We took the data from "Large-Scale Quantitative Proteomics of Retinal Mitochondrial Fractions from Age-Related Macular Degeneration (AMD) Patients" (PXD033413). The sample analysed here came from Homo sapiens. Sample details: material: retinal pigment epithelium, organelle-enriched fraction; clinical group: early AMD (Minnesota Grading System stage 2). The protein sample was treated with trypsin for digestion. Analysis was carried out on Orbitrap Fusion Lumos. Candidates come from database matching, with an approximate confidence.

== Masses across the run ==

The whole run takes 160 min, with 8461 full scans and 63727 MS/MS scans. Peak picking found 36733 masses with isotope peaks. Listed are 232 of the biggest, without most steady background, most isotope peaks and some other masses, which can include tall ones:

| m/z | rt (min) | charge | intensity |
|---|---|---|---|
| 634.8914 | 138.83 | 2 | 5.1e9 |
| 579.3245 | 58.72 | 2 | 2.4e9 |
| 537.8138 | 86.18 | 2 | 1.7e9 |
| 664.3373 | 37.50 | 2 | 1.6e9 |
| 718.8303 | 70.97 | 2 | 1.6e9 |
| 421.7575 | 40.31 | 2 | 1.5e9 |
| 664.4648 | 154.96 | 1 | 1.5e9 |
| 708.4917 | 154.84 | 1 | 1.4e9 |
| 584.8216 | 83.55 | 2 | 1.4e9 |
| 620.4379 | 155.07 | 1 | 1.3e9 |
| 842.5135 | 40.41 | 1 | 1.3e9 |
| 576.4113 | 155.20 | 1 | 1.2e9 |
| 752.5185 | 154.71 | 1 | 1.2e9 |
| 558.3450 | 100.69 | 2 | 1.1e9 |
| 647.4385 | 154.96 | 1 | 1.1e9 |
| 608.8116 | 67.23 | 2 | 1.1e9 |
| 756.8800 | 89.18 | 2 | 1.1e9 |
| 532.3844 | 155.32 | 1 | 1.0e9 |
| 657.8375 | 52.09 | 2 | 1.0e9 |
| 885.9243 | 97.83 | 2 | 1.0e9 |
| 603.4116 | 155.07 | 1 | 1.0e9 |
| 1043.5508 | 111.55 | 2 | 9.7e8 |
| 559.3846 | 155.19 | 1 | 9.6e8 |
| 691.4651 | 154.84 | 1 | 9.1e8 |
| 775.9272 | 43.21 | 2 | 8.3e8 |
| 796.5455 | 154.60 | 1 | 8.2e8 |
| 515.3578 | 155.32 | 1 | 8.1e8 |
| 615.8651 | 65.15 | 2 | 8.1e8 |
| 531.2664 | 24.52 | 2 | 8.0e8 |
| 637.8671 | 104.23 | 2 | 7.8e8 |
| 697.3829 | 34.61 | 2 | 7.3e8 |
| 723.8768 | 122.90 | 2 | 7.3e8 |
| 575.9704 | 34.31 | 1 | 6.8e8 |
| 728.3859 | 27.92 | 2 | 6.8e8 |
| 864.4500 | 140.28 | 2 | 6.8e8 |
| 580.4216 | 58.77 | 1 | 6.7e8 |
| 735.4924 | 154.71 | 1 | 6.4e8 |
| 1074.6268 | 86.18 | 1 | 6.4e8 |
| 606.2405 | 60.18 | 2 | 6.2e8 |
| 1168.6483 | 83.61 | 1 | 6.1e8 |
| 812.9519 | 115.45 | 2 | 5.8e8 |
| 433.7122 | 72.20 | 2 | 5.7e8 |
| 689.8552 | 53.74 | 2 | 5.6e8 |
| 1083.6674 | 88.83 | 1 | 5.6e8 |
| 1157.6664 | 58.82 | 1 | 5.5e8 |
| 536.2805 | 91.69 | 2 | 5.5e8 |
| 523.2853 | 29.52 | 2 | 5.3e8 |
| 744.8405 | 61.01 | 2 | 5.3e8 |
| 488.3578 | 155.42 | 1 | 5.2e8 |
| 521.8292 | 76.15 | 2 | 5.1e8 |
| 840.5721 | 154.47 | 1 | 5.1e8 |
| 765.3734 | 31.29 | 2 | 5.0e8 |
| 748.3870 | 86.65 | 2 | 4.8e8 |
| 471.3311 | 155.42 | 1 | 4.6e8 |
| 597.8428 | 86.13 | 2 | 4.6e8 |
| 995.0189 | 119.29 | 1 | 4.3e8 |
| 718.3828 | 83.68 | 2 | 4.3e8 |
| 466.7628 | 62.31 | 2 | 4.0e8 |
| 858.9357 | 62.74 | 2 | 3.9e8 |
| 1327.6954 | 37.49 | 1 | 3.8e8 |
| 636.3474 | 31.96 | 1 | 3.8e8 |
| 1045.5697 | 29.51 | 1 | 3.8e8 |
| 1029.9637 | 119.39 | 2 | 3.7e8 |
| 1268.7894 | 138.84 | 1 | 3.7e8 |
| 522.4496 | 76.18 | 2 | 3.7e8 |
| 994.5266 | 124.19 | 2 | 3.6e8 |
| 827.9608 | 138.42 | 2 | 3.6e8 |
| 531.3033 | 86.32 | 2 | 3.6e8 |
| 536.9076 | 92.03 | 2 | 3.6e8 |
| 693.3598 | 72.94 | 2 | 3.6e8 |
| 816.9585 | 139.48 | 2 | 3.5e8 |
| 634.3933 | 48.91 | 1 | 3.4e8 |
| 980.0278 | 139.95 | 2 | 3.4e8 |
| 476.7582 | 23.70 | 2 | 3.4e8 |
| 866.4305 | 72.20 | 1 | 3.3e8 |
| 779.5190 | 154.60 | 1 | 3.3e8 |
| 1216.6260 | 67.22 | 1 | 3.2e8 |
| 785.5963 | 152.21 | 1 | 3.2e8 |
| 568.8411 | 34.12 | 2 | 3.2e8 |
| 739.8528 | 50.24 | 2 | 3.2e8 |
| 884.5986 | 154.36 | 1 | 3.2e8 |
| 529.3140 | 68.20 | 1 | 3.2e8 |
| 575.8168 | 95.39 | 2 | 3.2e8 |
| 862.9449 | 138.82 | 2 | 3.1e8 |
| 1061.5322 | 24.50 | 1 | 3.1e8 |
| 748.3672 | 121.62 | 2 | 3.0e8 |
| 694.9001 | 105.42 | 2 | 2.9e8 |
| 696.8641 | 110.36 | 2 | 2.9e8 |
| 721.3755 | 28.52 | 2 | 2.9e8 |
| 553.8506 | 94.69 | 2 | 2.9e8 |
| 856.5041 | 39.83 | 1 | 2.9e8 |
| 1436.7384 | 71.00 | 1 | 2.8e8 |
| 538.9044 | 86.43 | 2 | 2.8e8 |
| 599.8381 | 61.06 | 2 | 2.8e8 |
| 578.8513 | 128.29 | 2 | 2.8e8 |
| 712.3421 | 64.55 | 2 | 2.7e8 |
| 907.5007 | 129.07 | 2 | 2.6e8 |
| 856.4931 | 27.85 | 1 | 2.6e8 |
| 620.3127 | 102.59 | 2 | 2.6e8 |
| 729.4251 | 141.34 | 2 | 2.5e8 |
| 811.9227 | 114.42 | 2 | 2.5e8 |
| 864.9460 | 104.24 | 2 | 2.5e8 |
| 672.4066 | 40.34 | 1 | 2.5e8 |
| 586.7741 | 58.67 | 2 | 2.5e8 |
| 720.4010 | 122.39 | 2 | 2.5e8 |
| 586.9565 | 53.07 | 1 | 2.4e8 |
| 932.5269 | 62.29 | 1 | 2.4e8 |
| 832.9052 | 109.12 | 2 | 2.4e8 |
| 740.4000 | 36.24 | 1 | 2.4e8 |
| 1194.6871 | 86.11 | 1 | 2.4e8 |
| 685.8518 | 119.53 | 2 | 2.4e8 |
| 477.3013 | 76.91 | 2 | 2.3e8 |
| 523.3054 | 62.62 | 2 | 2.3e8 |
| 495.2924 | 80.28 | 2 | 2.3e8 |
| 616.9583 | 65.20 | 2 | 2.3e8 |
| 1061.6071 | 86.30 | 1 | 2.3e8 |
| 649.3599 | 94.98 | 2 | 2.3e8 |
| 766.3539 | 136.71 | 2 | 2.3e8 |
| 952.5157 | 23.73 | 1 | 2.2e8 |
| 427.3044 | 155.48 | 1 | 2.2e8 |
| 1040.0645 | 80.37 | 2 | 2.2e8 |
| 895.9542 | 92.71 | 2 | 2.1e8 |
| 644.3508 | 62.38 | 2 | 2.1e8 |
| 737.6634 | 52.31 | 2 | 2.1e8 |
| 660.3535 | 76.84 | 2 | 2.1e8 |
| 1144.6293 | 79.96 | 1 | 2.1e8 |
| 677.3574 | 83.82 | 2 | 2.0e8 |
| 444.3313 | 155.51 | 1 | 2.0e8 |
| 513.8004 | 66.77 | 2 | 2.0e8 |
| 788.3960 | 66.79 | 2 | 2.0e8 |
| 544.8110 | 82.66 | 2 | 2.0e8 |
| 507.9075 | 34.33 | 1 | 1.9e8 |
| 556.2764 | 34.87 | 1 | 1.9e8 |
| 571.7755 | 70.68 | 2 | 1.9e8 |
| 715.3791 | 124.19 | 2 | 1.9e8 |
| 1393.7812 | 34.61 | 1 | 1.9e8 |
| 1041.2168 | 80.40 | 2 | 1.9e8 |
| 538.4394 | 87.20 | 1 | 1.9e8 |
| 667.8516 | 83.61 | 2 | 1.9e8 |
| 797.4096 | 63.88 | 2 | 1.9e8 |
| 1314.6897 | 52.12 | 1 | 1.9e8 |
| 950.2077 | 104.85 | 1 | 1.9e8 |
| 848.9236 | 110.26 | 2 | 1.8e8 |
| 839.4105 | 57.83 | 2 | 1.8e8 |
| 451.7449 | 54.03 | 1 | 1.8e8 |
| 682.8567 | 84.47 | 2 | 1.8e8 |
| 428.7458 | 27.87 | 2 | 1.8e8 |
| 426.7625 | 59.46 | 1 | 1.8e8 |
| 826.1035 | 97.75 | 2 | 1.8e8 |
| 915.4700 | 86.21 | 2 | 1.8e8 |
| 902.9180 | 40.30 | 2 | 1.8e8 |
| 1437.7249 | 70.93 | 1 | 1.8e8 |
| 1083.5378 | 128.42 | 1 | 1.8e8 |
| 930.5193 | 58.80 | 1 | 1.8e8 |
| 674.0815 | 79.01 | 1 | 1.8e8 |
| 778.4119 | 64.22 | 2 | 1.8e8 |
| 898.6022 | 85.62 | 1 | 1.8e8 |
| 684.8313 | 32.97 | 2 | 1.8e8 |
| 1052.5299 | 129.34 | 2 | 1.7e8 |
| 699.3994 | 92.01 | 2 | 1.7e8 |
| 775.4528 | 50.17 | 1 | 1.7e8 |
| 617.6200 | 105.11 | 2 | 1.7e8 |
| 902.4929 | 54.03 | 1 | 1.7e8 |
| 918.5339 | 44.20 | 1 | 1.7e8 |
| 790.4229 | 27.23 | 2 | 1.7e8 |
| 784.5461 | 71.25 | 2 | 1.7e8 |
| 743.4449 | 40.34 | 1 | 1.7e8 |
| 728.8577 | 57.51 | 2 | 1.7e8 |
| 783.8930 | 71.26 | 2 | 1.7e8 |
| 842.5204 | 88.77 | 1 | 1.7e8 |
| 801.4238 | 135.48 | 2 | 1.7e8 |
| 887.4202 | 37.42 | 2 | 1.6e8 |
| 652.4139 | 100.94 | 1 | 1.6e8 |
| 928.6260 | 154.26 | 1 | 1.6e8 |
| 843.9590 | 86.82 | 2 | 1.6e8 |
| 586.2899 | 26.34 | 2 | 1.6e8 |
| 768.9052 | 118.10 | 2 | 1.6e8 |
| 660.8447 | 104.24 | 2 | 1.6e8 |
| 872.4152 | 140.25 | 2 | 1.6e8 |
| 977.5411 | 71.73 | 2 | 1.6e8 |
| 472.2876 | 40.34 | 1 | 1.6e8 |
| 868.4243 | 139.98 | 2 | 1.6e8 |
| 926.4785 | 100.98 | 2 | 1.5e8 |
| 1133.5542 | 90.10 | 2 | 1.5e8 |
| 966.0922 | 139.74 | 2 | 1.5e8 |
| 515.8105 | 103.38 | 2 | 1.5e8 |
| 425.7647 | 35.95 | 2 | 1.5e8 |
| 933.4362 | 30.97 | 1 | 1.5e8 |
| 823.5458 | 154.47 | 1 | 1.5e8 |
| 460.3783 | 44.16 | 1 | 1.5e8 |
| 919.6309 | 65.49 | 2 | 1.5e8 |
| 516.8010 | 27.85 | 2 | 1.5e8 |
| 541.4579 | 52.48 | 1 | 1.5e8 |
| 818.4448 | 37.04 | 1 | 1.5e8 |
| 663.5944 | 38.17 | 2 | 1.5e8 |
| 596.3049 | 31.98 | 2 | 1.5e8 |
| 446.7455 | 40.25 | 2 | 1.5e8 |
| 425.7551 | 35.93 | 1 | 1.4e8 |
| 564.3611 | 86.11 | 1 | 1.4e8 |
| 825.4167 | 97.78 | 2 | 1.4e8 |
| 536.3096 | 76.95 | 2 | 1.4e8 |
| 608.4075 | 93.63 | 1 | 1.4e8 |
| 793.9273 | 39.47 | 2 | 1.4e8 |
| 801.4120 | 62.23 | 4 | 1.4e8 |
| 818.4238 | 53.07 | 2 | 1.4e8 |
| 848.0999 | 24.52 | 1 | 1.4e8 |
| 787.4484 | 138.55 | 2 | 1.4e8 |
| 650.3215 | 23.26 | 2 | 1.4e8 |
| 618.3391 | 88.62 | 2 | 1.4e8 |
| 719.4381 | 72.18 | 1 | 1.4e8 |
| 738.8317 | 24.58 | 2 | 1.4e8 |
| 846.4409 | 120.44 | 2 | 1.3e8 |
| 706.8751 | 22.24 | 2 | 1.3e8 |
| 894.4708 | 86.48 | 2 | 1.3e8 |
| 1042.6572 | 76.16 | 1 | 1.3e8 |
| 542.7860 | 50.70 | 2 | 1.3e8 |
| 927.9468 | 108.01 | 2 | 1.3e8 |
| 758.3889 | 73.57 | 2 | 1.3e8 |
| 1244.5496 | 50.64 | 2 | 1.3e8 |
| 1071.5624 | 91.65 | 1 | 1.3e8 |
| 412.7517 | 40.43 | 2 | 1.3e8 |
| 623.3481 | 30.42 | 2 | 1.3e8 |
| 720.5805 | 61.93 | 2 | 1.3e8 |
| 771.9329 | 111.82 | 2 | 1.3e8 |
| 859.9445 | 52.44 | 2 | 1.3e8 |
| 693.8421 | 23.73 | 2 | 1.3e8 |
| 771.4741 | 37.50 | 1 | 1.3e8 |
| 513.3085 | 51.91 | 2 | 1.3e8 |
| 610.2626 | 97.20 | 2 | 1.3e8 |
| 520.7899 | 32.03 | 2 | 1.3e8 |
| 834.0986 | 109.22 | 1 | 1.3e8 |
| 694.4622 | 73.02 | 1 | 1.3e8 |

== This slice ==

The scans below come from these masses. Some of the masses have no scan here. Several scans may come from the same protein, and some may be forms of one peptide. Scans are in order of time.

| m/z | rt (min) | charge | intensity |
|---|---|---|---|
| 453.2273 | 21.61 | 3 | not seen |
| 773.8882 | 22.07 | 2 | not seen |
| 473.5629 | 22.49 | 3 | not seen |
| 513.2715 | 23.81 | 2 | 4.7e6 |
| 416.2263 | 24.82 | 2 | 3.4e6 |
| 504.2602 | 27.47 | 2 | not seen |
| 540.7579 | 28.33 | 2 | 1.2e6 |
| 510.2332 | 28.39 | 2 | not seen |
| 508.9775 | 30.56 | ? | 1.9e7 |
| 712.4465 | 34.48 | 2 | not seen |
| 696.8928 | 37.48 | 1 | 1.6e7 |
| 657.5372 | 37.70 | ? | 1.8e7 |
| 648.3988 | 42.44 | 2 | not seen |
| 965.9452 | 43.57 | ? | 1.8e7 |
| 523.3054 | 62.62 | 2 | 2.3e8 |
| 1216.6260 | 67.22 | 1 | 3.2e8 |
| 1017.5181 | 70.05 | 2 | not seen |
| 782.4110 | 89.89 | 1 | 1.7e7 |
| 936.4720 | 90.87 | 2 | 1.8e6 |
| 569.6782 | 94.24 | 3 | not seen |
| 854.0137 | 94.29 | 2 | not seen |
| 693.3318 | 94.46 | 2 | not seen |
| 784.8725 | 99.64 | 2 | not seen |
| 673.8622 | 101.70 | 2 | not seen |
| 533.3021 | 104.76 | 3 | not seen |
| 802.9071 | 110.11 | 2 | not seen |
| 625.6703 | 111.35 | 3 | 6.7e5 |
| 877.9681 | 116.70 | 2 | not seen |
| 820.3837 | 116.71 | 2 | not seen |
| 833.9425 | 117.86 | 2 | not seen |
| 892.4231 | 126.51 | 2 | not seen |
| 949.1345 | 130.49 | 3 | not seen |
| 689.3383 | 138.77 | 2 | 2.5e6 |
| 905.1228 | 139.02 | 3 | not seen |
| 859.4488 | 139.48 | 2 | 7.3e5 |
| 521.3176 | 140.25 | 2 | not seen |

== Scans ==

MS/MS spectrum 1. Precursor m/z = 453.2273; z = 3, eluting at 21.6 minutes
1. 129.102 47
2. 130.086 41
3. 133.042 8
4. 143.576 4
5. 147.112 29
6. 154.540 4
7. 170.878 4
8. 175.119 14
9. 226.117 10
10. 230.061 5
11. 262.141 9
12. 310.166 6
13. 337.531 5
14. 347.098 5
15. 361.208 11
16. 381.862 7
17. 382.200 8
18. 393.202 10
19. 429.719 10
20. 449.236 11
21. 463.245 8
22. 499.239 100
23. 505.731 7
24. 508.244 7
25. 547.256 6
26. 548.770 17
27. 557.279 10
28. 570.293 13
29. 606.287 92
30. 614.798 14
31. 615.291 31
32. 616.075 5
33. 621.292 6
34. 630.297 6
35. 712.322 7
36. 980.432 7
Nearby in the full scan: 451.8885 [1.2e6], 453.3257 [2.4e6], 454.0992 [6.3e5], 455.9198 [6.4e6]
Fragment assignments:
147.11	y1+ +K
262.14	y2+ +D
361.21	y3+ +V
429.72	y7++
381.86	y9+++ +RE
393.20	b6++
499.24	b8++ +PD
548.77	b9++ +V
606.29	b10++ +D
129.10	y1-H2O+
130.09	y1-NH3+
621.29	y10-NH3++
980.43	b8-NH3+
382.20	y9+++ iso1
Match: VDREERPDVDK (confidence 99%)

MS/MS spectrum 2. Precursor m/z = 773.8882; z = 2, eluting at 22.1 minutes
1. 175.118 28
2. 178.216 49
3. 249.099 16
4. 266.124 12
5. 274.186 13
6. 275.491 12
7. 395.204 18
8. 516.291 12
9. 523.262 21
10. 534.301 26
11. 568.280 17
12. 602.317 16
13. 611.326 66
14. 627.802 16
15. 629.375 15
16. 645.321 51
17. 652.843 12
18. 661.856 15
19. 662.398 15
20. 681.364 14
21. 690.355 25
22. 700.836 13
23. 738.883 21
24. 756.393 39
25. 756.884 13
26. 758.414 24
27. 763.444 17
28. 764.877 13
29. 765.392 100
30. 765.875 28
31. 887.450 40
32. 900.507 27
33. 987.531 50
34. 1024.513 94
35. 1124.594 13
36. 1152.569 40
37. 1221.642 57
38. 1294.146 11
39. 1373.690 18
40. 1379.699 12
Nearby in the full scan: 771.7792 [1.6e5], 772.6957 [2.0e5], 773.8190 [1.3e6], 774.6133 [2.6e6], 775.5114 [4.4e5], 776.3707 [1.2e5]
Fragment assignments:
175.12	y1+ +R
274.19	y2+ +V
516.29	y4+ +QN
629.38	y5+ +I
758.41	y6+ +E
887.45	y7+ +E
1024.51	y8+ +H
1152.57	y9+ +Q
645.32	y10++ +H
395.20	b3+ +KEH
523.26	b4+ +Q
568.28	y9-NH3++
700.84	y11-H2O++
764.88	p-H2O++
Match: KEHQHEEIQNVR (confidence 99%)

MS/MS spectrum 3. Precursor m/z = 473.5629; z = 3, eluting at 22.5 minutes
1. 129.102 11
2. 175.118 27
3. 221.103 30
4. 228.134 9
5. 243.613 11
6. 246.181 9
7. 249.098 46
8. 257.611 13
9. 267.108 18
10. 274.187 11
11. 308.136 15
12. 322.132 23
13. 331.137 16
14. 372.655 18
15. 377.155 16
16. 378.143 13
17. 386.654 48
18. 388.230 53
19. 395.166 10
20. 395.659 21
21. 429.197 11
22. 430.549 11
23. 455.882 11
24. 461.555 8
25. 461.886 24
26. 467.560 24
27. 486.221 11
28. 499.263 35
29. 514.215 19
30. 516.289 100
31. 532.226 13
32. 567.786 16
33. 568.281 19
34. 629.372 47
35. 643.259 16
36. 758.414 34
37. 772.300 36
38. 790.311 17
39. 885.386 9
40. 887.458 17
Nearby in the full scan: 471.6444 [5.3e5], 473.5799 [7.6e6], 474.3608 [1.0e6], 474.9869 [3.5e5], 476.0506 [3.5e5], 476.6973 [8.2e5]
Compared with scan 2, this peptide measures about 128.09 Da lighter. Shared peaks include scan 2's y1+, y2+, y4+, y5+, y6+ and y7+. Moved by the same mass: scan 2's b3+ to 267.11 (b2+ here), b4+ to 395.17 (b3+ here).
Fragment assignments:
175.12	y1+ +R
274.19	y2+ +V
388.23	y3+ +N
516.29	y4+ +Q
629.37	y5+ +I
758.41	y6+ +E
887.46	y7+ +E
430.55	y10+++ +HQH
267.11	b2+ +EH
395.17	b3+ +Q
532.23	b4+ +H
331.14	b5++ +E
790.31	b6+ +E
395.66	b6++
499.26	y4-NH3+
567.79	y9-H2O++
568.28	y9-NH3++
249.10	b2-H2O+
377.16	b3-H2O+
378.14	b3-NH3+
514.22	b4-H2O+
257.61	b4-H2O++
643.26	b5-H2O+
322.13	b5-H2O++
772.30	b6-H2O+
386.65	b6-H2O++
885.39	b7-H2O+
467.56	p-H2O+++
Match: EHQHEEIQNVR (confidence 99%)

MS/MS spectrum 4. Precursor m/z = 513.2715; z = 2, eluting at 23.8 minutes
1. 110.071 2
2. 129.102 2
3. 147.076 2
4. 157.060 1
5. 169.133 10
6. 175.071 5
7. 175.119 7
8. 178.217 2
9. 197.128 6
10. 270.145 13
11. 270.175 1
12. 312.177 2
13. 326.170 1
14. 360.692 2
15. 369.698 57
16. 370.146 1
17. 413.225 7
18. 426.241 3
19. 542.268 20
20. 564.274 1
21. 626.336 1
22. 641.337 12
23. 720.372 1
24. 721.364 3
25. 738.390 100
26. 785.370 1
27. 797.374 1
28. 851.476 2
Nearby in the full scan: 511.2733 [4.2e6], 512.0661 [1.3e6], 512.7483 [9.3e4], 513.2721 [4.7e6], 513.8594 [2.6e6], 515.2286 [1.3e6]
Fragment assignments:
175.12	y1+ +R
312.18	y2+ +H
413.23	y3+ +T
542.27	y4+ +E
641.34	y5+ +V
738.39	y6+ +P
369.70	y6++
851.48	y7+ +I
426.24	y7++
175.07	b2+ +SS
720.37	y6-H2O+
721.36	y6-NH3+
360.69	y6-H2O++
157.06	b2-H2O+
270.15	b3-H2O+
147.08	a2+
169.13	int(PV-CO)
197.13	int(PV)
326.17	int(PVE)
564.27	int(PVETH)
110.07	Imm-H
Match: SSIPVETHR (confidence 99%)

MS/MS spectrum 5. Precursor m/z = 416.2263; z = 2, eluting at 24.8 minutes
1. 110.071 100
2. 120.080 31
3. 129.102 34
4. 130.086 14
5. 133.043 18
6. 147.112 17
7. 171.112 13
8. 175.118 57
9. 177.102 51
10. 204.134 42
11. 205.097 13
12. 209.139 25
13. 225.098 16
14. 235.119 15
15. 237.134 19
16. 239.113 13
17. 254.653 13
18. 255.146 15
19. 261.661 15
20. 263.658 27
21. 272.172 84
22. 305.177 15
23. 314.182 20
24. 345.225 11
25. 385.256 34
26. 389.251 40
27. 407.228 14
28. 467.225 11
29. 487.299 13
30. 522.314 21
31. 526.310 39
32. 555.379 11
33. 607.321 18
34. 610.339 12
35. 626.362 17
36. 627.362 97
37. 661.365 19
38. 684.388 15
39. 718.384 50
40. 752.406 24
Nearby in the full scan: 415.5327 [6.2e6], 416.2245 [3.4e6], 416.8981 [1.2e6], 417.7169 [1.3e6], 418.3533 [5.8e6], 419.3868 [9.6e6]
Fragment assignments:
175.12	y1+ +R
389.25	y3+ +TL
526.31	y4+ +H
263.66	y4++
627.36	y5+ +T
314.18	y5++
205.10	b2+ +GF
254.65	y4-H2O++
255.15	y4-NH3++
305.18	y5-H2O++
177.10	a2+
239.11	int(TH)
110.07	Imm-H
120.08	Imm-F
Match: GFTHTLR (confidence 90%)

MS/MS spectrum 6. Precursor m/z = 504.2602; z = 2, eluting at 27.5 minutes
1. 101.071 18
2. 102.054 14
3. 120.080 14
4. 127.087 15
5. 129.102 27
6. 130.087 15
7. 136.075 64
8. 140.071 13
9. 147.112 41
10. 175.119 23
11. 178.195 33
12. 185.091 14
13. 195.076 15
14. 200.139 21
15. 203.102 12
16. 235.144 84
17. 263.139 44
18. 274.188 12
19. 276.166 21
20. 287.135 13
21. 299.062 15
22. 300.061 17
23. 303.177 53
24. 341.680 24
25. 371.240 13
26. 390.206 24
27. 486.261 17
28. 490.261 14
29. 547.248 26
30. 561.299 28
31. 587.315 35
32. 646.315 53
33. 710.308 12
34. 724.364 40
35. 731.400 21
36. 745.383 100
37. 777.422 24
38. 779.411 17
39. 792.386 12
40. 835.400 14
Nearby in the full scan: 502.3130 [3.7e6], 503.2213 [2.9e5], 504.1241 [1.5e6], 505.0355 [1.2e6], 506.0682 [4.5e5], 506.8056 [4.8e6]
Fragment assignments:
175.12	y1+ +R
303.18	y2+ +Q
547.25	y4+ +ED
646.32	y5+ +V
745.38	y6+ +V
263.14	b2+ +VY
235.14	a2+
101.07	Imm-Q
102.05	Imm-E
136.08	Imm-Y
Match: VYVVEDQR (confidence 99%)

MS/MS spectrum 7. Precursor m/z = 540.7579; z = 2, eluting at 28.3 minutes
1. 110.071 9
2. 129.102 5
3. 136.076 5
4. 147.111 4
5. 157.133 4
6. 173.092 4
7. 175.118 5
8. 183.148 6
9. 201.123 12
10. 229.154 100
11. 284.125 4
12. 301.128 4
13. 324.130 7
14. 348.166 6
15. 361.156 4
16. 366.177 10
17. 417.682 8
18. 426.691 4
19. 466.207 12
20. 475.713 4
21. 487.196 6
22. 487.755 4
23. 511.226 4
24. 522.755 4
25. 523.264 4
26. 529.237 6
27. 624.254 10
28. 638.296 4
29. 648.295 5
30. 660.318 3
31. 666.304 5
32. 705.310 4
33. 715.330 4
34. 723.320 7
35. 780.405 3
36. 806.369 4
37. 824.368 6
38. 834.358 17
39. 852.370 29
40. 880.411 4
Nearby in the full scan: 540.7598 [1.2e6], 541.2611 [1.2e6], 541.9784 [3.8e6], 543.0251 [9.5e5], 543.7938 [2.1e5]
Fragment assignments:
229.15	y2+ +PI
715.33	y6+
366.18	b3+ +EVH
529.24	b4+ +Y
666.30	b5+ +H
723.32	b6+ +G
852.37	b7+ +E
426.69	b7++
348.17	b3-H2O+
511.23	b4-H2O+
648.30	b5-H2O+
705.31	b6-H2O+
834.36	b7-H2O+
417.68	b7-H2O++
466.21	b8-H2O++
201.12	a2+
824.37	a7+
284.13	int(GEP)
301.13	int(HY)
324.13	int(HGE)
487.20	int(YHGE)
110.07	Imm-H
136.08	Imm-Y
Match: EVHYHGEPI (confidence 98%)

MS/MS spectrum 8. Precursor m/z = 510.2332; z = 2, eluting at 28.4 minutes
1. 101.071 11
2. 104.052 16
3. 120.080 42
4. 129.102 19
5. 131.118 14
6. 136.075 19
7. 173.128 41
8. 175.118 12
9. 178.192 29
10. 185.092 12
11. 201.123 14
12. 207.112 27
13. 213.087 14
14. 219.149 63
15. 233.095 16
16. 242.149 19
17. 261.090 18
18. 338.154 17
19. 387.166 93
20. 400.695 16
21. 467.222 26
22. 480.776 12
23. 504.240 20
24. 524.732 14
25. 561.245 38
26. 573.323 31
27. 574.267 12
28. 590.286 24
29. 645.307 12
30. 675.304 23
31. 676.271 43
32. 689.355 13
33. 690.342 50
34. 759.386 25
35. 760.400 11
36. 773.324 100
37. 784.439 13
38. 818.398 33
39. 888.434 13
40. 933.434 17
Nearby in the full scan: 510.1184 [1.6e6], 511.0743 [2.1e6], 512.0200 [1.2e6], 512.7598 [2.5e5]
Fragment assignments:
175.12	y1+ +R
561.25	y4+ +EC[Carbamidomethyl]P
676.27	y5+ +D
773.32	y6+ +P
387.17	y6++
219.15	a2+
120.08	Imm-F
Match: FVPDEC[Carbamidomethyl]PR (confidence 98%)

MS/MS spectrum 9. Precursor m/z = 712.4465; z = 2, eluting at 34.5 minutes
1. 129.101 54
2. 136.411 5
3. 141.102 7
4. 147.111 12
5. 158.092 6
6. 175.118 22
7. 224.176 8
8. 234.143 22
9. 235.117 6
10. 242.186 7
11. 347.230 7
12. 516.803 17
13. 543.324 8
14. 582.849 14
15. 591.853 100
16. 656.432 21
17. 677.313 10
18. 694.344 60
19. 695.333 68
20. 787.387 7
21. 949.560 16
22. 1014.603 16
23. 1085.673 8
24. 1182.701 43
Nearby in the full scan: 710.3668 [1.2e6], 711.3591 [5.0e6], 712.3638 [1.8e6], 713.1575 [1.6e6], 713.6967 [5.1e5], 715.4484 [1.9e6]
Fragment assignments:
147.11	y1+ +K
234.14	y2+ +S
347.23	y3+ +L
656.43	y6+ +PVL
1014.60	y9+ +TEK
1085.67	y10+ +A
543.32	y10++
1182.70	y11+ +P
591.85	y11++
242.19	b2+ +KL
129.10	y1-H2O+
582.85	y11-H2O++
224.18	b2-H2O+
Match: KLPATEKPVLLSK (confidence 99%)

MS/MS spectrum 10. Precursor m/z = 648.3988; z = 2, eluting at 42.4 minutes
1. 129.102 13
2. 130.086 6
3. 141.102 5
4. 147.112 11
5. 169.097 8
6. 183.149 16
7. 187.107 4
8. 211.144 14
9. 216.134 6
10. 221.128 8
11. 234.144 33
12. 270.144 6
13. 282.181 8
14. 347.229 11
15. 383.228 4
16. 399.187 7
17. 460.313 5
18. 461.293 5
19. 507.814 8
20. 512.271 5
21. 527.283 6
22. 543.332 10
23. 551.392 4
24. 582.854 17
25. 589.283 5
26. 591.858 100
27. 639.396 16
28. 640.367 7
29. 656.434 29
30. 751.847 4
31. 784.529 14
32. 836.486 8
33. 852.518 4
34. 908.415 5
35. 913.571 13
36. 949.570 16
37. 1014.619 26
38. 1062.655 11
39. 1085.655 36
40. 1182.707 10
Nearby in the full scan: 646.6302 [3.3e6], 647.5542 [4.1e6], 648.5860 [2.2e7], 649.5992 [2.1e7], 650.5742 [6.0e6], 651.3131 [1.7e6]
Relative to scan 9, the neutral mass is about 128.10 Da lighter. Recurring here: that scan's y2+, y3+, y6+, y9+, y10+, y10++, y11+ and y11++.
Fragment assignments:
147.11	y1+ +K
234.14	y2+ +S
347.23	y3+ +L
460.31	y4+ +L
656.43	y6+ +PV
784.53	y7+ +K
913.57	y8+ +E
1014.62	y9+ +T
507.81	y9++
1085.66	y10+ +A
543.33	y10++
1182.71	y11+ +P
591.86	y11++
211.14	b2+ +LP
282.18	b3+ +A
383.23	b4+ +T
512.27	b5+ +E
640.37	b6+ +K
836.49	b8+ +PV
949.57	b9+ +L
1062.66	b10+ +L
129.10	y1-H2O+
130.09	y1-NH3+
216.13	y2-H2O+
582.85	y11-H2O++
183.15	a2+
639.40	p-H2O++
141.10	int(PA-CO)
169.10	int(PA)
270.14	int(PAT)
399.19	int(PATE)
527.28	int(PATEK)
Match: LPATEKPVLLSK (confidence 99%)

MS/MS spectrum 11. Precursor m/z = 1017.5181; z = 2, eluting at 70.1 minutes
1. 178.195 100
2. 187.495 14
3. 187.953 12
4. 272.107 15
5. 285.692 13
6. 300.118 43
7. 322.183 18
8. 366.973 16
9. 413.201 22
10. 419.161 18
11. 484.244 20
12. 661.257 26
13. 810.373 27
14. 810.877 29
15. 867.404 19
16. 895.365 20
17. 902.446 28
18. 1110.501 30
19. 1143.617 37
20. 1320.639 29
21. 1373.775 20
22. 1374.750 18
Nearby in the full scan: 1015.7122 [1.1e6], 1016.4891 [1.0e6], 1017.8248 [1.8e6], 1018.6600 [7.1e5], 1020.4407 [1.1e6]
Fragment assignments:
1373.78	y13+
419.16	b4+
661.26	b6+ +NQ
895.37	b8+ +PH
1110.50	b10+ +SK
1320.64	b12+ +PL
810.37	b15++ +PSD
902.45	b17++ +IA
272.11	b3-H2O+
300.12	int(PSD)
413.20	int(LPSD)
484.24	int(PSDIA)
810.88	b15++ iso1
Match: ASMENQPHSKPLPSDIAVI (confidence 90%)

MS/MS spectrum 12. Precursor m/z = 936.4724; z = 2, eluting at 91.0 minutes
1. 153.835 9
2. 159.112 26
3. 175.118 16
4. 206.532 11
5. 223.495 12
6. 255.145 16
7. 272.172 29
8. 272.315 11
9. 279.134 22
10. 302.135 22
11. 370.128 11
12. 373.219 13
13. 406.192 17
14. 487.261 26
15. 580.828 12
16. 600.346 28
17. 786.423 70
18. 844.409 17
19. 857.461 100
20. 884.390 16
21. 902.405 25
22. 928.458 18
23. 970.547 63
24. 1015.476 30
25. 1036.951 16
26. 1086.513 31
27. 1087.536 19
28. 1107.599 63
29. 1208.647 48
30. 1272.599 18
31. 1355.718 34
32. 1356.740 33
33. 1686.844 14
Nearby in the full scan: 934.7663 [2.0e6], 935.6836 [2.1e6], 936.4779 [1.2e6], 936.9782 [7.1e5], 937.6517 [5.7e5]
Fragment assignments:
175.12	y1+ +R
272.17	y2+ +P
373.22	y3+ +T
487.26	y4+ +N
600.35	y5+ +I
786.42	y6+ +W
857.46	y7+ +A
970.55	y8+ +L
1107.60	y9+ +H
1208.65	y10+ +T
1355.72	y11+ +F
302.14	b3+ +SVD
902.41	b8+
1015.48	b9+ +L
1086.51	b10+ +A
1272.60	b11+ +W
255.15	y2-NH3+
884.39	b8-H2O+
159.11	a2+
Match: SVDSQFTHLAWINTPR (confidence 99%)

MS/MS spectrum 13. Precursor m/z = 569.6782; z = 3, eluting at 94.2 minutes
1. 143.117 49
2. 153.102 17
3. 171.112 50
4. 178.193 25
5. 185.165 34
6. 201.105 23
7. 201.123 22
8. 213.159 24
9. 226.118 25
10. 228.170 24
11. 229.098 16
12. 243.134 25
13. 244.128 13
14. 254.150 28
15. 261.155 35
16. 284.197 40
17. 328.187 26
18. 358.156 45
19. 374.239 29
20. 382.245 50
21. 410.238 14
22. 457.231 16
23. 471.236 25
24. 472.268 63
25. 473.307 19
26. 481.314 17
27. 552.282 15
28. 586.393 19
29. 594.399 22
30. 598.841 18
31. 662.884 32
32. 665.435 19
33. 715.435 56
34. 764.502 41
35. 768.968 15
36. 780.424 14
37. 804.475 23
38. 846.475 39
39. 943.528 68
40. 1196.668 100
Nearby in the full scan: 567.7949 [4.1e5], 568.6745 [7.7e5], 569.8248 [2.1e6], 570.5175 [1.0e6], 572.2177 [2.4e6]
Fragment assignments:
261.16	y2+ +NK
374.24	y3+ +L
473.31	y4+ +V
586.39	y5+ +I
715.44	y6+ +E
846.48	y7+ +M
943.53	y8+ +P
472.27	y8++
1196.67	y11+ +PGV
598.84	y11++
662.88	y12++ +K
768.97	y14++ +IV
804.48	y15++ +A
171.11	b2+ +VA
284.20	b3+ +I
665.44	b7+
764.50	b8+ +V
244.13	y2-NH3+
153.10	b2-H2O+
143.12	a2+
185.17	int(IV-CO)
201.11	int(PM-CO)
213.16	int(IV)
228.17	int(VK)
229.10	int(PM)
243.13	int(EI)
254.15	int(PGV)
382.25	int(VKPG)
Match: VAIVKPGVPMEIVLNK (confidence 99%)

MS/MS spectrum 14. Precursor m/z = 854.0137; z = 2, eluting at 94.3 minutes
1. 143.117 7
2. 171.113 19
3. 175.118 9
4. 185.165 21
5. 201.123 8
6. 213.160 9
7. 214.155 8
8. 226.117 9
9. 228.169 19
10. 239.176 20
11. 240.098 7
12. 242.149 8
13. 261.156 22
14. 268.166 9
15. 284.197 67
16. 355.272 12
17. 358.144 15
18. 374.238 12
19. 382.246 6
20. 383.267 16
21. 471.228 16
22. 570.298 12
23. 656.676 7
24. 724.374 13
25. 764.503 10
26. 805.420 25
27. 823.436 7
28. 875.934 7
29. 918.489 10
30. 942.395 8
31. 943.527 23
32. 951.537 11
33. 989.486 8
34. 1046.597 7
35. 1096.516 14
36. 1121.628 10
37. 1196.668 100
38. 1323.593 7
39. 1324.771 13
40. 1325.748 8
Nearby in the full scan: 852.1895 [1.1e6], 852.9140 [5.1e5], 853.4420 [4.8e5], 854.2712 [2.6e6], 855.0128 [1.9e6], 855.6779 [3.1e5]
The same neutral mass as scan 13, at another charge and at about the same time. The peaks in common include scan 13's b2+, b3+, b8+, y2+, y3+, y8+ and y11+.
Fragment assignments:
261.16	y2+ +NK
374.24	y3+ +L
943.53	y8+
1196.67	y11+ +PGV
1324.77	y12+ +K
171.11	b2+ +VA
284.20	b3+ +I
383.27	b4+ +V
764.50	b8+
1121.63	b11+ +PME
143.12	a2+
355.27	a4+
185.17	int(IV-CO)
213.16	int(IV)
228.17	int(VK)
358.14	int(PME)
382.25	int(VKPG)
471.23	int(PMEI)
570.30	int(PMEIV)
Match: VAIVKPGVPMEIVLNK (confidence 99%)

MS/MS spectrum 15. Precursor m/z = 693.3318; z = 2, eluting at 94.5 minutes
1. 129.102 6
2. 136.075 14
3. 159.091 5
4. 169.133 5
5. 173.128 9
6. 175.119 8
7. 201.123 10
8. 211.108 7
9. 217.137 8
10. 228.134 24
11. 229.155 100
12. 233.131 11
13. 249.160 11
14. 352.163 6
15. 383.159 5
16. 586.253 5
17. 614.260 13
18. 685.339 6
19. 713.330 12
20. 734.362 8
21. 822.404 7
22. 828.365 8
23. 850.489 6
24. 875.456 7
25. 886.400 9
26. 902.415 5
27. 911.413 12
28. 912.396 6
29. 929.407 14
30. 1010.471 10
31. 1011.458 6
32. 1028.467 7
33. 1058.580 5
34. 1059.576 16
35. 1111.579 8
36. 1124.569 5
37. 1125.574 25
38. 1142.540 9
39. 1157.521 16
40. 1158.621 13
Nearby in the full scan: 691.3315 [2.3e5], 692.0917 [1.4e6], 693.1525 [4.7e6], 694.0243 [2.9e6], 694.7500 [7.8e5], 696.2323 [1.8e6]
Fragment assignments:
229.16	y2+ +PI
614.26	b5+
713.33	b6+ +V
828.37	b7+ +D
929.41	b8+ +T
1028.47	b9+ +V
1157.52	b10+ +E
1010.47	b9-H2O+
685.34	a6+
352.16	int(VDH)
Match: DFVDHVDTVEPI (confidence 99%)

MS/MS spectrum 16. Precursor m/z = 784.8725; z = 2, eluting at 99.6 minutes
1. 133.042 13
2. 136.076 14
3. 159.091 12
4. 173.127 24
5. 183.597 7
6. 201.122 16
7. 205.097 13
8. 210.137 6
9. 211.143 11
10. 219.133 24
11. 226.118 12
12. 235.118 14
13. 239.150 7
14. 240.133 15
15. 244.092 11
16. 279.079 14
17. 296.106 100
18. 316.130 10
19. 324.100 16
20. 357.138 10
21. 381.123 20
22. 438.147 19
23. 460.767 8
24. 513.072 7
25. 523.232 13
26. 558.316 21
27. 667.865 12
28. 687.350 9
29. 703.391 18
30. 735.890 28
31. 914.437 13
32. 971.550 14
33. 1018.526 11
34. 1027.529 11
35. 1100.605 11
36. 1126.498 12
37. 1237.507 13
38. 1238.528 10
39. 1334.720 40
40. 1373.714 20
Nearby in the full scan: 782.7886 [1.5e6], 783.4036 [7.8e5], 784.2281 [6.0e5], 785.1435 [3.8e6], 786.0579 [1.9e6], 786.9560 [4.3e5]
Fragment assignments:
219.13	y2+ +SI
703.39	y6+
1018.53	y8+ +WE
324.10	b2+ +C[Carbamidomethyl]Y
381.12	b3+ +G
438.15	b4+ +G
1237.51	b10+
201.12	y2-H2O+
133.04	a1+
296.11	a2+
244.09	int(DQ)
316.13	int(WE)
136.08	Imm-Y
159.09	Imm-W
Match: C[Carbamidomethyl]YGGLWEKDQLSI (confidence 99%)

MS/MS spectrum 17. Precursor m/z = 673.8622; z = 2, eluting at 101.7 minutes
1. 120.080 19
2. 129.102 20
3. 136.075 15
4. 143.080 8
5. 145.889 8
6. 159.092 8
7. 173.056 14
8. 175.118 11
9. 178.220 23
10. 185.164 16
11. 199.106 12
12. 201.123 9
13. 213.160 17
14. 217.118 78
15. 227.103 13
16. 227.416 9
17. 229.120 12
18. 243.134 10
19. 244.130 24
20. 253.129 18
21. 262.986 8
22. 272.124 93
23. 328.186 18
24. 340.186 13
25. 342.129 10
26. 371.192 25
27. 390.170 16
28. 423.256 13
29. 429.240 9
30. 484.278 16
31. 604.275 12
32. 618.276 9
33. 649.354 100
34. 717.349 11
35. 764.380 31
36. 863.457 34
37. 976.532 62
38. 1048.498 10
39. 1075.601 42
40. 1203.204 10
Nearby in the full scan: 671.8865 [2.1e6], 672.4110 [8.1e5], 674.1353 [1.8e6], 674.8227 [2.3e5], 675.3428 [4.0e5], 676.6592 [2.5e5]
Fragment assignments:
423.26	y3+ +YLK
649.35	y5+ +PE
764.38	y6+ +D
863.46	y7+ +V
976.53	y8+ +L
1075.60	y9+ +V
173.06	b2+ +DG
272.12	b3+ +V
371.19	b4+ +V
484.28	b5+ +L
129.10	y1-H2O+
244.13	a3+
185.16	int(VL-CO)
199.11	int(PE-CO)
213.16	int(VL)
227.10	int(PE)
328.19	int(LVD)
342.13	int(DPE)
136.08	Imm-Y
Match: DGVVLVDPEYLK (confidence 99%)

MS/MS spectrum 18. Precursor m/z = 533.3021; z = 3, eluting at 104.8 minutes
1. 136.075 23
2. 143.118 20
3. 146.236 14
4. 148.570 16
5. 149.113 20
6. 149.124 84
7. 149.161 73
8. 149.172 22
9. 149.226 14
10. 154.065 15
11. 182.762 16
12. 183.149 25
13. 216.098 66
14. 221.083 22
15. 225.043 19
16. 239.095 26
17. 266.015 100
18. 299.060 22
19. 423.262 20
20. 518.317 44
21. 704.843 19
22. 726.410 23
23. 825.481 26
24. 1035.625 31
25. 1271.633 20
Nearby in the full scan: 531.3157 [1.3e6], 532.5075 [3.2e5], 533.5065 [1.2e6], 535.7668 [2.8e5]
Fragment assignments:
726.41	y6+
825.48	y7+ +V
1035.63	y9+ +PL
518.32	y9++
216.10	b2+ +TN
Match: TNISFPLVTVHLEK (confidence 90%)

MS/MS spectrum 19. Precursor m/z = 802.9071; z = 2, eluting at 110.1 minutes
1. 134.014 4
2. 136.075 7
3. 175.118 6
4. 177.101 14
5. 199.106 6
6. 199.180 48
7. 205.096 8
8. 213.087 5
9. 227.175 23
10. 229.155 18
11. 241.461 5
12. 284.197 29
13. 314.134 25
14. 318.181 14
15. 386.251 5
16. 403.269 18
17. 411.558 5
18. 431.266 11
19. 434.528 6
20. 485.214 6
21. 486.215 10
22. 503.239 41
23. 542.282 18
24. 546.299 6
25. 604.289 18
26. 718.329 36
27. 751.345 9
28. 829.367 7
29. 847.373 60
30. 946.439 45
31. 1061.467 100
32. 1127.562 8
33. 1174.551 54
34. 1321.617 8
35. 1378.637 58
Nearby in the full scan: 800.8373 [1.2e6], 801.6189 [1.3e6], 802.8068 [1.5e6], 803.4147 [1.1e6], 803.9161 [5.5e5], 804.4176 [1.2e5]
Fragment assignments:
175.12	y1+ +R
503.24	y4+ +PC[Carbamidomethyl]A
604.29	y5+ +T
718.33	y6+ +N
847.37	y7+ +E
946.44	y8+ +V
1061.47	y9+ +D
1174.55	y10+ +L
1321.62	y11+ +F
1378.64	y12+ +G
227.18	b2+ +LL
284.20	b3+ +G
431.27	b4+ +F
486.22	y4-NH3+
829.37	y7-H2O+
199.18	a2+
403.27	a4+
177.10	int(GF-CO)
199.11	int(TP)
205.10	int(GF)
318.18	int(LGF)
Match: LLGFLDVENTPC[Carbamidomethyl]AR (confidence 99%)

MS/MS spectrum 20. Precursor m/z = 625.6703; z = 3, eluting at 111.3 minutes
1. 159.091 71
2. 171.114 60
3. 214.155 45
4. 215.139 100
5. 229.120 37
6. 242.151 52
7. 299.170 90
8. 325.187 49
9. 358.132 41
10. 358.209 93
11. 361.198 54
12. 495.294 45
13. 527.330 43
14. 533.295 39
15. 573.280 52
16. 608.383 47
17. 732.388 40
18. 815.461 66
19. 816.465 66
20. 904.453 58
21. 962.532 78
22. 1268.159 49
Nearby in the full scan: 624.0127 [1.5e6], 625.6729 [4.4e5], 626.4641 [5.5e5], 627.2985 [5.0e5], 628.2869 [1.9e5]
Fragment assignments:
358.21	y4+
815.46	y8+
962.53	y9+ +F
732.39	y13++
171.11	b2+ +GI
299.17	b3+ +Q
159.09	Imm-W
816.47	y8+ iso1
Match: GIQIWSEVFTVEKPGGK (confidence 90%)

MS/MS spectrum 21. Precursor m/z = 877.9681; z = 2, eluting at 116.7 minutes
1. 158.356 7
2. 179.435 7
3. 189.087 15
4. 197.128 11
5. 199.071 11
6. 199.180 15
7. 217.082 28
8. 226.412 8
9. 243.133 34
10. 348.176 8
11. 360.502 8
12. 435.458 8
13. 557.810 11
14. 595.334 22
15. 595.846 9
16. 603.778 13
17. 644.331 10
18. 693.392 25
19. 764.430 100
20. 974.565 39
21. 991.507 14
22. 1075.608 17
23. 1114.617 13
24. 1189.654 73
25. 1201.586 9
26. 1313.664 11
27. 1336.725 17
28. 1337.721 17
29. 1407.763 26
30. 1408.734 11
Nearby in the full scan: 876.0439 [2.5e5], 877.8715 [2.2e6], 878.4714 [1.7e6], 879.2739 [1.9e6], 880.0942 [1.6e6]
Fragment assignments:
348.18	y3+ +SEI
991.51	y10+
693.39	b6+
764.43	b7+ +A
974.57	b9+ +PL
1075.61	b10+ +T
1189.65	b12+ +GG
595.33	b12++
1336.73	b13+ +F
1407.76	b14+ +A
243.13	y2-H2O+
1114.62	b11-H2O+
557.81	b11-H2O++
199.18	a2+
189.09	int(SE-CO)
199.07	int(SE-H2O)
217.08	int(SE)
1337.72	b13+ iso1
Match: LLISHEAPLTGGFASEI (confidence 90%)

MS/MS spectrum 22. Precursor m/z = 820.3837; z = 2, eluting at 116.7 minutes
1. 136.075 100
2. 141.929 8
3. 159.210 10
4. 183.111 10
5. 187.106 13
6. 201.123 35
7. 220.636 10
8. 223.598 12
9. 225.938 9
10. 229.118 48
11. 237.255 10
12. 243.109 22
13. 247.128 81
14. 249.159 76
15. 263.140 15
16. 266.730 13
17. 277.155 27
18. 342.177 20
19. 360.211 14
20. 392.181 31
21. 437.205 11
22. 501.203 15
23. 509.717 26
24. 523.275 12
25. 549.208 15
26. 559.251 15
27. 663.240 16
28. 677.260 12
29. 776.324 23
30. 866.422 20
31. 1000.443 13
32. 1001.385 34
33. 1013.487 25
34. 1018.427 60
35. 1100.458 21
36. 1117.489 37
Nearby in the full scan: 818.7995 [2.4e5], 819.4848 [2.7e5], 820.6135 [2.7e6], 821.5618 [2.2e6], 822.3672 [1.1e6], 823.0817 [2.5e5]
Fragment assignments:
247.13	y2+ +DI
360.21	y3+ +I
523.28	y4+ +Y
187.11	b2+ +VS
663.24	b6+
776.32	b7+ +L
1018.43	b9+ +NQ
1117.49	b10+ +V
229.12	y2-H2O+
1001.39	b9-NH3+
1100.46	b10-NH3+
243.11	int(NQ)
249.16	int(YI-CO)
263.14	int(VY)
277.16	int(YI)
342.18	int(NLN)
392.18	int(YID)
136.08	Imm-Y
Match: VSC[Carbamidomethyl]SDNLNQVYIDI (confidence 99%)

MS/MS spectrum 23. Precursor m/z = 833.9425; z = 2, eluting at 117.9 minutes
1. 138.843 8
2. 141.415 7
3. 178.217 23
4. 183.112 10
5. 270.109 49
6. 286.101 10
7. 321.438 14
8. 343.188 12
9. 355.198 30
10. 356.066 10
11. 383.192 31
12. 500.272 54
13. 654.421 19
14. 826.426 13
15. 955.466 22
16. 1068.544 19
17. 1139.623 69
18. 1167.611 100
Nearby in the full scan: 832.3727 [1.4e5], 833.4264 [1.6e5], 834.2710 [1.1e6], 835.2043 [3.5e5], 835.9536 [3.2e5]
Fragment assignments:
500.27	y5+
343.19	b2+ +WR
826.43	b7+
955.47	b8+ +E
1068.54	b9+ +I
1167.61	b10+ +V
1139.62	a10+
270.11	int(PGD)
383.19	int(PGDI)
Match: WRPIASDEIVPGDIV (confidence 90%)

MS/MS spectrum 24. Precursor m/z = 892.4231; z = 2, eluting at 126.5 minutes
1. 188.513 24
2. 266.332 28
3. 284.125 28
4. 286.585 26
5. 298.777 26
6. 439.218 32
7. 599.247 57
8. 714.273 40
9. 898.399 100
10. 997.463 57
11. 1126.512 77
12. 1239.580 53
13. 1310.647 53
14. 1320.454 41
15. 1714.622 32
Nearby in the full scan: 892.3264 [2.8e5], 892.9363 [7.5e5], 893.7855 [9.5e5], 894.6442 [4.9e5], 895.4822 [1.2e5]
Fragment assignments:
439.22	y3+ +YEK
599.25	y4+ +C[Carbamidomethyl]
714.27	y5+ +D
898.40	y7+ +AI
997.46	y8+ +V
1126.51	y9+ +E
1239.58	y10+ +L
1310.65	y11+ +A
Match: GDLSTALEVAIDC[Carbamidomethyl]YEK (confidence 99%)

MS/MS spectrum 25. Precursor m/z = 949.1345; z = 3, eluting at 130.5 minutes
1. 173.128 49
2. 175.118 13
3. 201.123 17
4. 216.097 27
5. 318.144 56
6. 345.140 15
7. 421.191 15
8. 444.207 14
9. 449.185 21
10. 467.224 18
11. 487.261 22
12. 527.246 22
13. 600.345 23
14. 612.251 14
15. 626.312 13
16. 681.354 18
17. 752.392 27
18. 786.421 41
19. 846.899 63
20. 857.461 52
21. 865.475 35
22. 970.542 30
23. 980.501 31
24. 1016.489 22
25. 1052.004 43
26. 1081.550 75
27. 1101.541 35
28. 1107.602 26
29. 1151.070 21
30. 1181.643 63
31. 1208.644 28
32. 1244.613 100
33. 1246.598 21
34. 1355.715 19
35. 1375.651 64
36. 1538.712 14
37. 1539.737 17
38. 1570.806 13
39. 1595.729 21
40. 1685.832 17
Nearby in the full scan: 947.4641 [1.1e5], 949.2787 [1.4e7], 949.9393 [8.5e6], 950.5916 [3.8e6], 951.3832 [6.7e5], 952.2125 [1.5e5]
Against scan 12, the neutral mass is about 973.45 Da heavier. Recurring here: scan 12's y4+, y5+, y6+, y7+, y8+, y9+, y10+ and y11+.
Fragment assignments:
175.12	y1+ +R
487.26	y4+ +NTP
600.35	y5+ +I
786.42	y6+ +W
857.46	y7+ +A
970.54	y8+ +L
1107.60	y9+ +H
1208.64	y10+ +T
1355.72	y11+ +F
1570.81	y13+ +SQ
1685.83	y14+ +D
1016.49	y17++ +C[Carbamidomethyl]SV
1052.00	y18++ +A
1101.54	y19++ +V
1151.07	y20++ +V
201.12	b2+ +SI
527.25	b5-H2O+
626.31	b6-H2O+
173.13	a2+
216.10	int(NT)
345.14	int(NTE)
444.21	int(NTEV)
Match: SINTEVVAC[Carbamidomethyl]SVDSQFTHLAWINTPR (confidence 98%)
Further peaks fit a co-eluting peptide: GFPGYMYTDLATIYER (2+), giving y3+ 467.22, y5+ 681.35, y6+ 752.39, y7+ 865.48, y8+ 980.50, y9+ 1081.55, y10+ 1244.61, y11+ 1375.65, y12+ 1538.71, y13+ 1595.73

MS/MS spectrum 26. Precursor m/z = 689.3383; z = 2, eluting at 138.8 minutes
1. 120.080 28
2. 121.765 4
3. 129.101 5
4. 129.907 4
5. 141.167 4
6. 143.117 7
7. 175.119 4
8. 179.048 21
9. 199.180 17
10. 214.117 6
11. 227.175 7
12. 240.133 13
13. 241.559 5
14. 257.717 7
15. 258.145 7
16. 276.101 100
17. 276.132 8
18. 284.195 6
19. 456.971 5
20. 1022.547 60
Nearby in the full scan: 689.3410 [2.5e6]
Against scan 19, this peptide measures about 227.14 Da lighter. Shared peaks include that scan's b2+ and b3+. Moved by the same mass: scan 19's y4+ to 276.10 (y2+ here).
Fragment assignments:
179.05	y1+ +C[Carbamidomethyl]
276.10	y2+ +P
227.18	b2+ +LL
284.20	b3+ +G
199.18	a2+
120.08	Imm-F
Match: LLGFLDVENTPC[Carbamidomethyl] (confidence 80%)

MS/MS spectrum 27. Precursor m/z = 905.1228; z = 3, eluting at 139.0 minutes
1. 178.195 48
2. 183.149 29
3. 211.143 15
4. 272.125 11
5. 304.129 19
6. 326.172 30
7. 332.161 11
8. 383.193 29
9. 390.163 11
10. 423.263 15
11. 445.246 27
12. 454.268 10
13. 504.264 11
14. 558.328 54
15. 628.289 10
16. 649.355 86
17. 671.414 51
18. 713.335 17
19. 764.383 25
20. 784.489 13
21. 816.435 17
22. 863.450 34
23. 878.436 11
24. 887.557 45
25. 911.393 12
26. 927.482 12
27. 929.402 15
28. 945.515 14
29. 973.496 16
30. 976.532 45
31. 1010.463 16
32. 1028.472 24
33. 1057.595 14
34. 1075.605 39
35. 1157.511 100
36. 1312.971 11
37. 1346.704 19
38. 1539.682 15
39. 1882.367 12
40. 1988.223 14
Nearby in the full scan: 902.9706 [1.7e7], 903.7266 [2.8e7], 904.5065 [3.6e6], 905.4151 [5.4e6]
Against scan 15, this peptide measures about 1327.70 Da heavier. The peaks in common include that scan's b6+, b8+, b9+ and b10+.
Fragment assignments:
423.26	y3+ +YLK
649.36	y5+ +PE
764.38	y6+ +D
863.45	y7+ +V
976.53	y8+ +L
1075.61	y9+ +V
1346.70	y12+ +DGV
713.34	b6+
929.40	b8+ +DT
1028.47	b9+ +V
1157.51	b10+ +E
1539.68	b14+
1057.60	y9-H2O+
911.39	b8-H2O+
1010.46	b9-H2O+
183.15	int(PI-CO)
211.14	int(PI)
272.13	int(DGV)
326.17	int(VEP)
383.19	int(PIDG)
390.16	int(PEY)
Match: DFVDHVDTVEPIDGVVLVDPEYLK (confidence 99%)

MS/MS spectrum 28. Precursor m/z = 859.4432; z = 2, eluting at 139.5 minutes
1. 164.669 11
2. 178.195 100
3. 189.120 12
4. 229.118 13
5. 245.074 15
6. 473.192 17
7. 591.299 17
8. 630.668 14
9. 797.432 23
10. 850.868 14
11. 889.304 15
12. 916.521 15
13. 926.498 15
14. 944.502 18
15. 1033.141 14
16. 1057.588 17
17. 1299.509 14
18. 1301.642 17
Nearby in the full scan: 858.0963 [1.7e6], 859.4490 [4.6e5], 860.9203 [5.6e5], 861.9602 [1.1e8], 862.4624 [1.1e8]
Fragment assignments:
189.12	y2+ +AV
797.43	b7+
944.50	b8+ +F
1057.59	b9+ +I
1301.64	b11+ +DE
926.50	b8-H2O+
Match: KNAPC[Carbamidomethyl]ILFIDEIDAV (confidence 90%)

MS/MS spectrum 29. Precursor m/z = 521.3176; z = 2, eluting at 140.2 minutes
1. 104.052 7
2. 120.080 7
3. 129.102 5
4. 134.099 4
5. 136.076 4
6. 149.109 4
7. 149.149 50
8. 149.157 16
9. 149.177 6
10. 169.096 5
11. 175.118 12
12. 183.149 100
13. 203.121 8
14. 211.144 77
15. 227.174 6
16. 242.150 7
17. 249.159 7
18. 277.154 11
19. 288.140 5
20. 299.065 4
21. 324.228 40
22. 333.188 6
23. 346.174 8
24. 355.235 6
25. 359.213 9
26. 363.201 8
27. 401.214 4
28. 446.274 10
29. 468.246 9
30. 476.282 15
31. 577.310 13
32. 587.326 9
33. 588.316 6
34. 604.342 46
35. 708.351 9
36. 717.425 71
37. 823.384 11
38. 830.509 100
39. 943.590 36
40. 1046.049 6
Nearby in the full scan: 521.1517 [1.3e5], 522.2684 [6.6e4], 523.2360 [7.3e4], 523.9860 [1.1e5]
Fragment assignments: none
Match: unknown
Part of the spectrum fits: MVGVPAALDMMLTGR (3+), giving y1+ 175.12, b3+ 288.14, y3+ 333.19, y4+ 446.27, y5+ 577.31, y6+ 708.35, y7+ 823.38

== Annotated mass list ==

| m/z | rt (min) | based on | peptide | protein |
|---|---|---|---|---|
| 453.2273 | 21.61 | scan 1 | VDREERPDVDK | SPATA20 |
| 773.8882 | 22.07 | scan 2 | KEHQHEEIQNVR | ATL3 |
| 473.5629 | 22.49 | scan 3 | EHQHEEIQNVR | ATL3 |
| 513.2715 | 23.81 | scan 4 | SSIPVETHR | ATP13A1 |
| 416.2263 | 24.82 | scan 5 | GFTHTLR | WDR91 |
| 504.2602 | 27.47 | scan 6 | VYVVEDQR | CYSTM1 |
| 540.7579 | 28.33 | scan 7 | EVHYHGEPI | ARR3 |
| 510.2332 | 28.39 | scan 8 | FVPDEC[Carbamidomethyl]PR | FKBP9 |
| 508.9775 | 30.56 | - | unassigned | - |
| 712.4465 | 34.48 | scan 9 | KLPATEKPVLLSK | HYOU1 |
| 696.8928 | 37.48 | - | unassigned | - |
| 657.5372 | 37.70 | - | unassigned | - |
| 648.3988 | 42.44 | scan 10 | LPATEKPVLLSK | HYOU1 |
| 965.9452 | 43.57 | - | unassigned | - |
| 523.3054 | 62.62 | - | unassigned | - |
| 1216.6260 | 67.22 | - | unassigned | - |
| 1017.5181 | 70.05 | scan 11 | ASMENQPHSKPLPSDIAVI | ACSL3 |
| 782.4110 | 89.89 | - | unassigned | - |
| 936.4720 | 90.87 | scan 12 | SVDSQFTHLAWINTPR | PRDX4 (or a close relative) |
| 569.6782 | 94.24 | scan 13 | VAIVKPGVPMEIVLNK | HYOU1 |
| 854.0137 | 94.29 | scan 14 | VAIVKPGVPMEIVLNK | HYOU1 |
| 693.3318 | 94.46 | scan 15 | DFVDHVDTVEPI | ARR3 |
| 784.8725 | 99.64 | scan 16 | C[Carbamidomethyl]YGGLWEKDQLSI | INPP5K |
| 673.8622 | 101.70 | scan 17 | DGVVLVDPEYLK | ARR3 (or a close relative) |
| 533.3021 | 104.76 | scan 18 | TNISFPLVTVHLEK | LRPPRC |
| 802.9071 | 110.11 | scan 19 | LLGFLDVENTPC[Carbamidomethyl]AR | COX20 |
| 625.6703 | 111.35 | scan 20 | GIQIWSEVFTVEKPGGK | ATL3 |
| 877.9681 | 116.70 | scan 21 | LLISHEAPLTGGFASEI | BCKDHB |
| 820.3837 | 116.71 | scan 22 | VSC[Carbamidomethyl]SDNLNQVYIDI | INPP5K |
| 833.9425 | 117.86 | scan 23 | WRPIASDEIVPGDIV | ATP13A1 |
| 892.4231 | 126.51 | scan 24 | GDLSTALEVAIDC[Carbamidomethyl]YEK | LRPPRC |
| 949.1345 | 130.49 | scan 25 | SINTEVVAC[Carbamidomethyl]SVDSQFTHLAWINTPR | PRDX4 |
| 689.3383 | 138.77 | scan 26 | LLGFLDVENTPC[Carbamidomethyl] (uncertain) | COX20, if the peptide is right |
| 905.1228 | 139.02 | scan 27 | DFVDHVDTVEPIDGVVLVDPEYLK | ARR3 |
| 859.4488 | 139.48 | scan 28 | KNAPC[Carbamidomethyl]ILFIDEIDAV | AFG3L2 |
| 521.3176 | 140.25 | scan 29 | unassigned | - |

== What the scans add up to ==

- Scans 2, 3 and 20: 3 peptides of Atlastin-3 (ATL3, Q6DD88). These scans cover residues 118-134 and 239-250 of its 541 residues.
- Scans 4 and 23: 2 peptides of Endoplasmic reticulum transmembrane helix translocase (ATP13A1, Q9HD20). These scans cover residues 309-323 and 561-569 of its 1204 residues.
- Scans 7, 15, 17 and 27: 4 peptides of Arrestin-C (ARR3, P36575). These scans cover residues 22-45 and 203-211 of its 388 residues. 1 of the peptides could also come from a close relative.
- Scans 9, 10, 13 and 14: 3 peptides of Hypoxia up-regulated protein 1 (HYOU1, Q9Y4L1). These scans cover residues 47-62 and 877-889 of its 999 residues.
- Scans 12 and 25: 2 peptides of Peroxiredoxin-4 (PRDX4, Q13162). These scans cover residues 140-164 of its 271 residues. 1 of the peptides could also come from a close relative.
- Scans 16 and 22: 2 peptides of Inositol polyphosphate 5-phosphatase K (INPP5K, Q9BT40). These scans cover residues 213-225 and 387-400 of its 448 residues.
- Scans 18 and 24: 2 peptides of Leucine-rich PPR motif-containing protein, mitochondrial (LRPPRC, P42704). These scans cover residues 822-851 of its 1394 residues.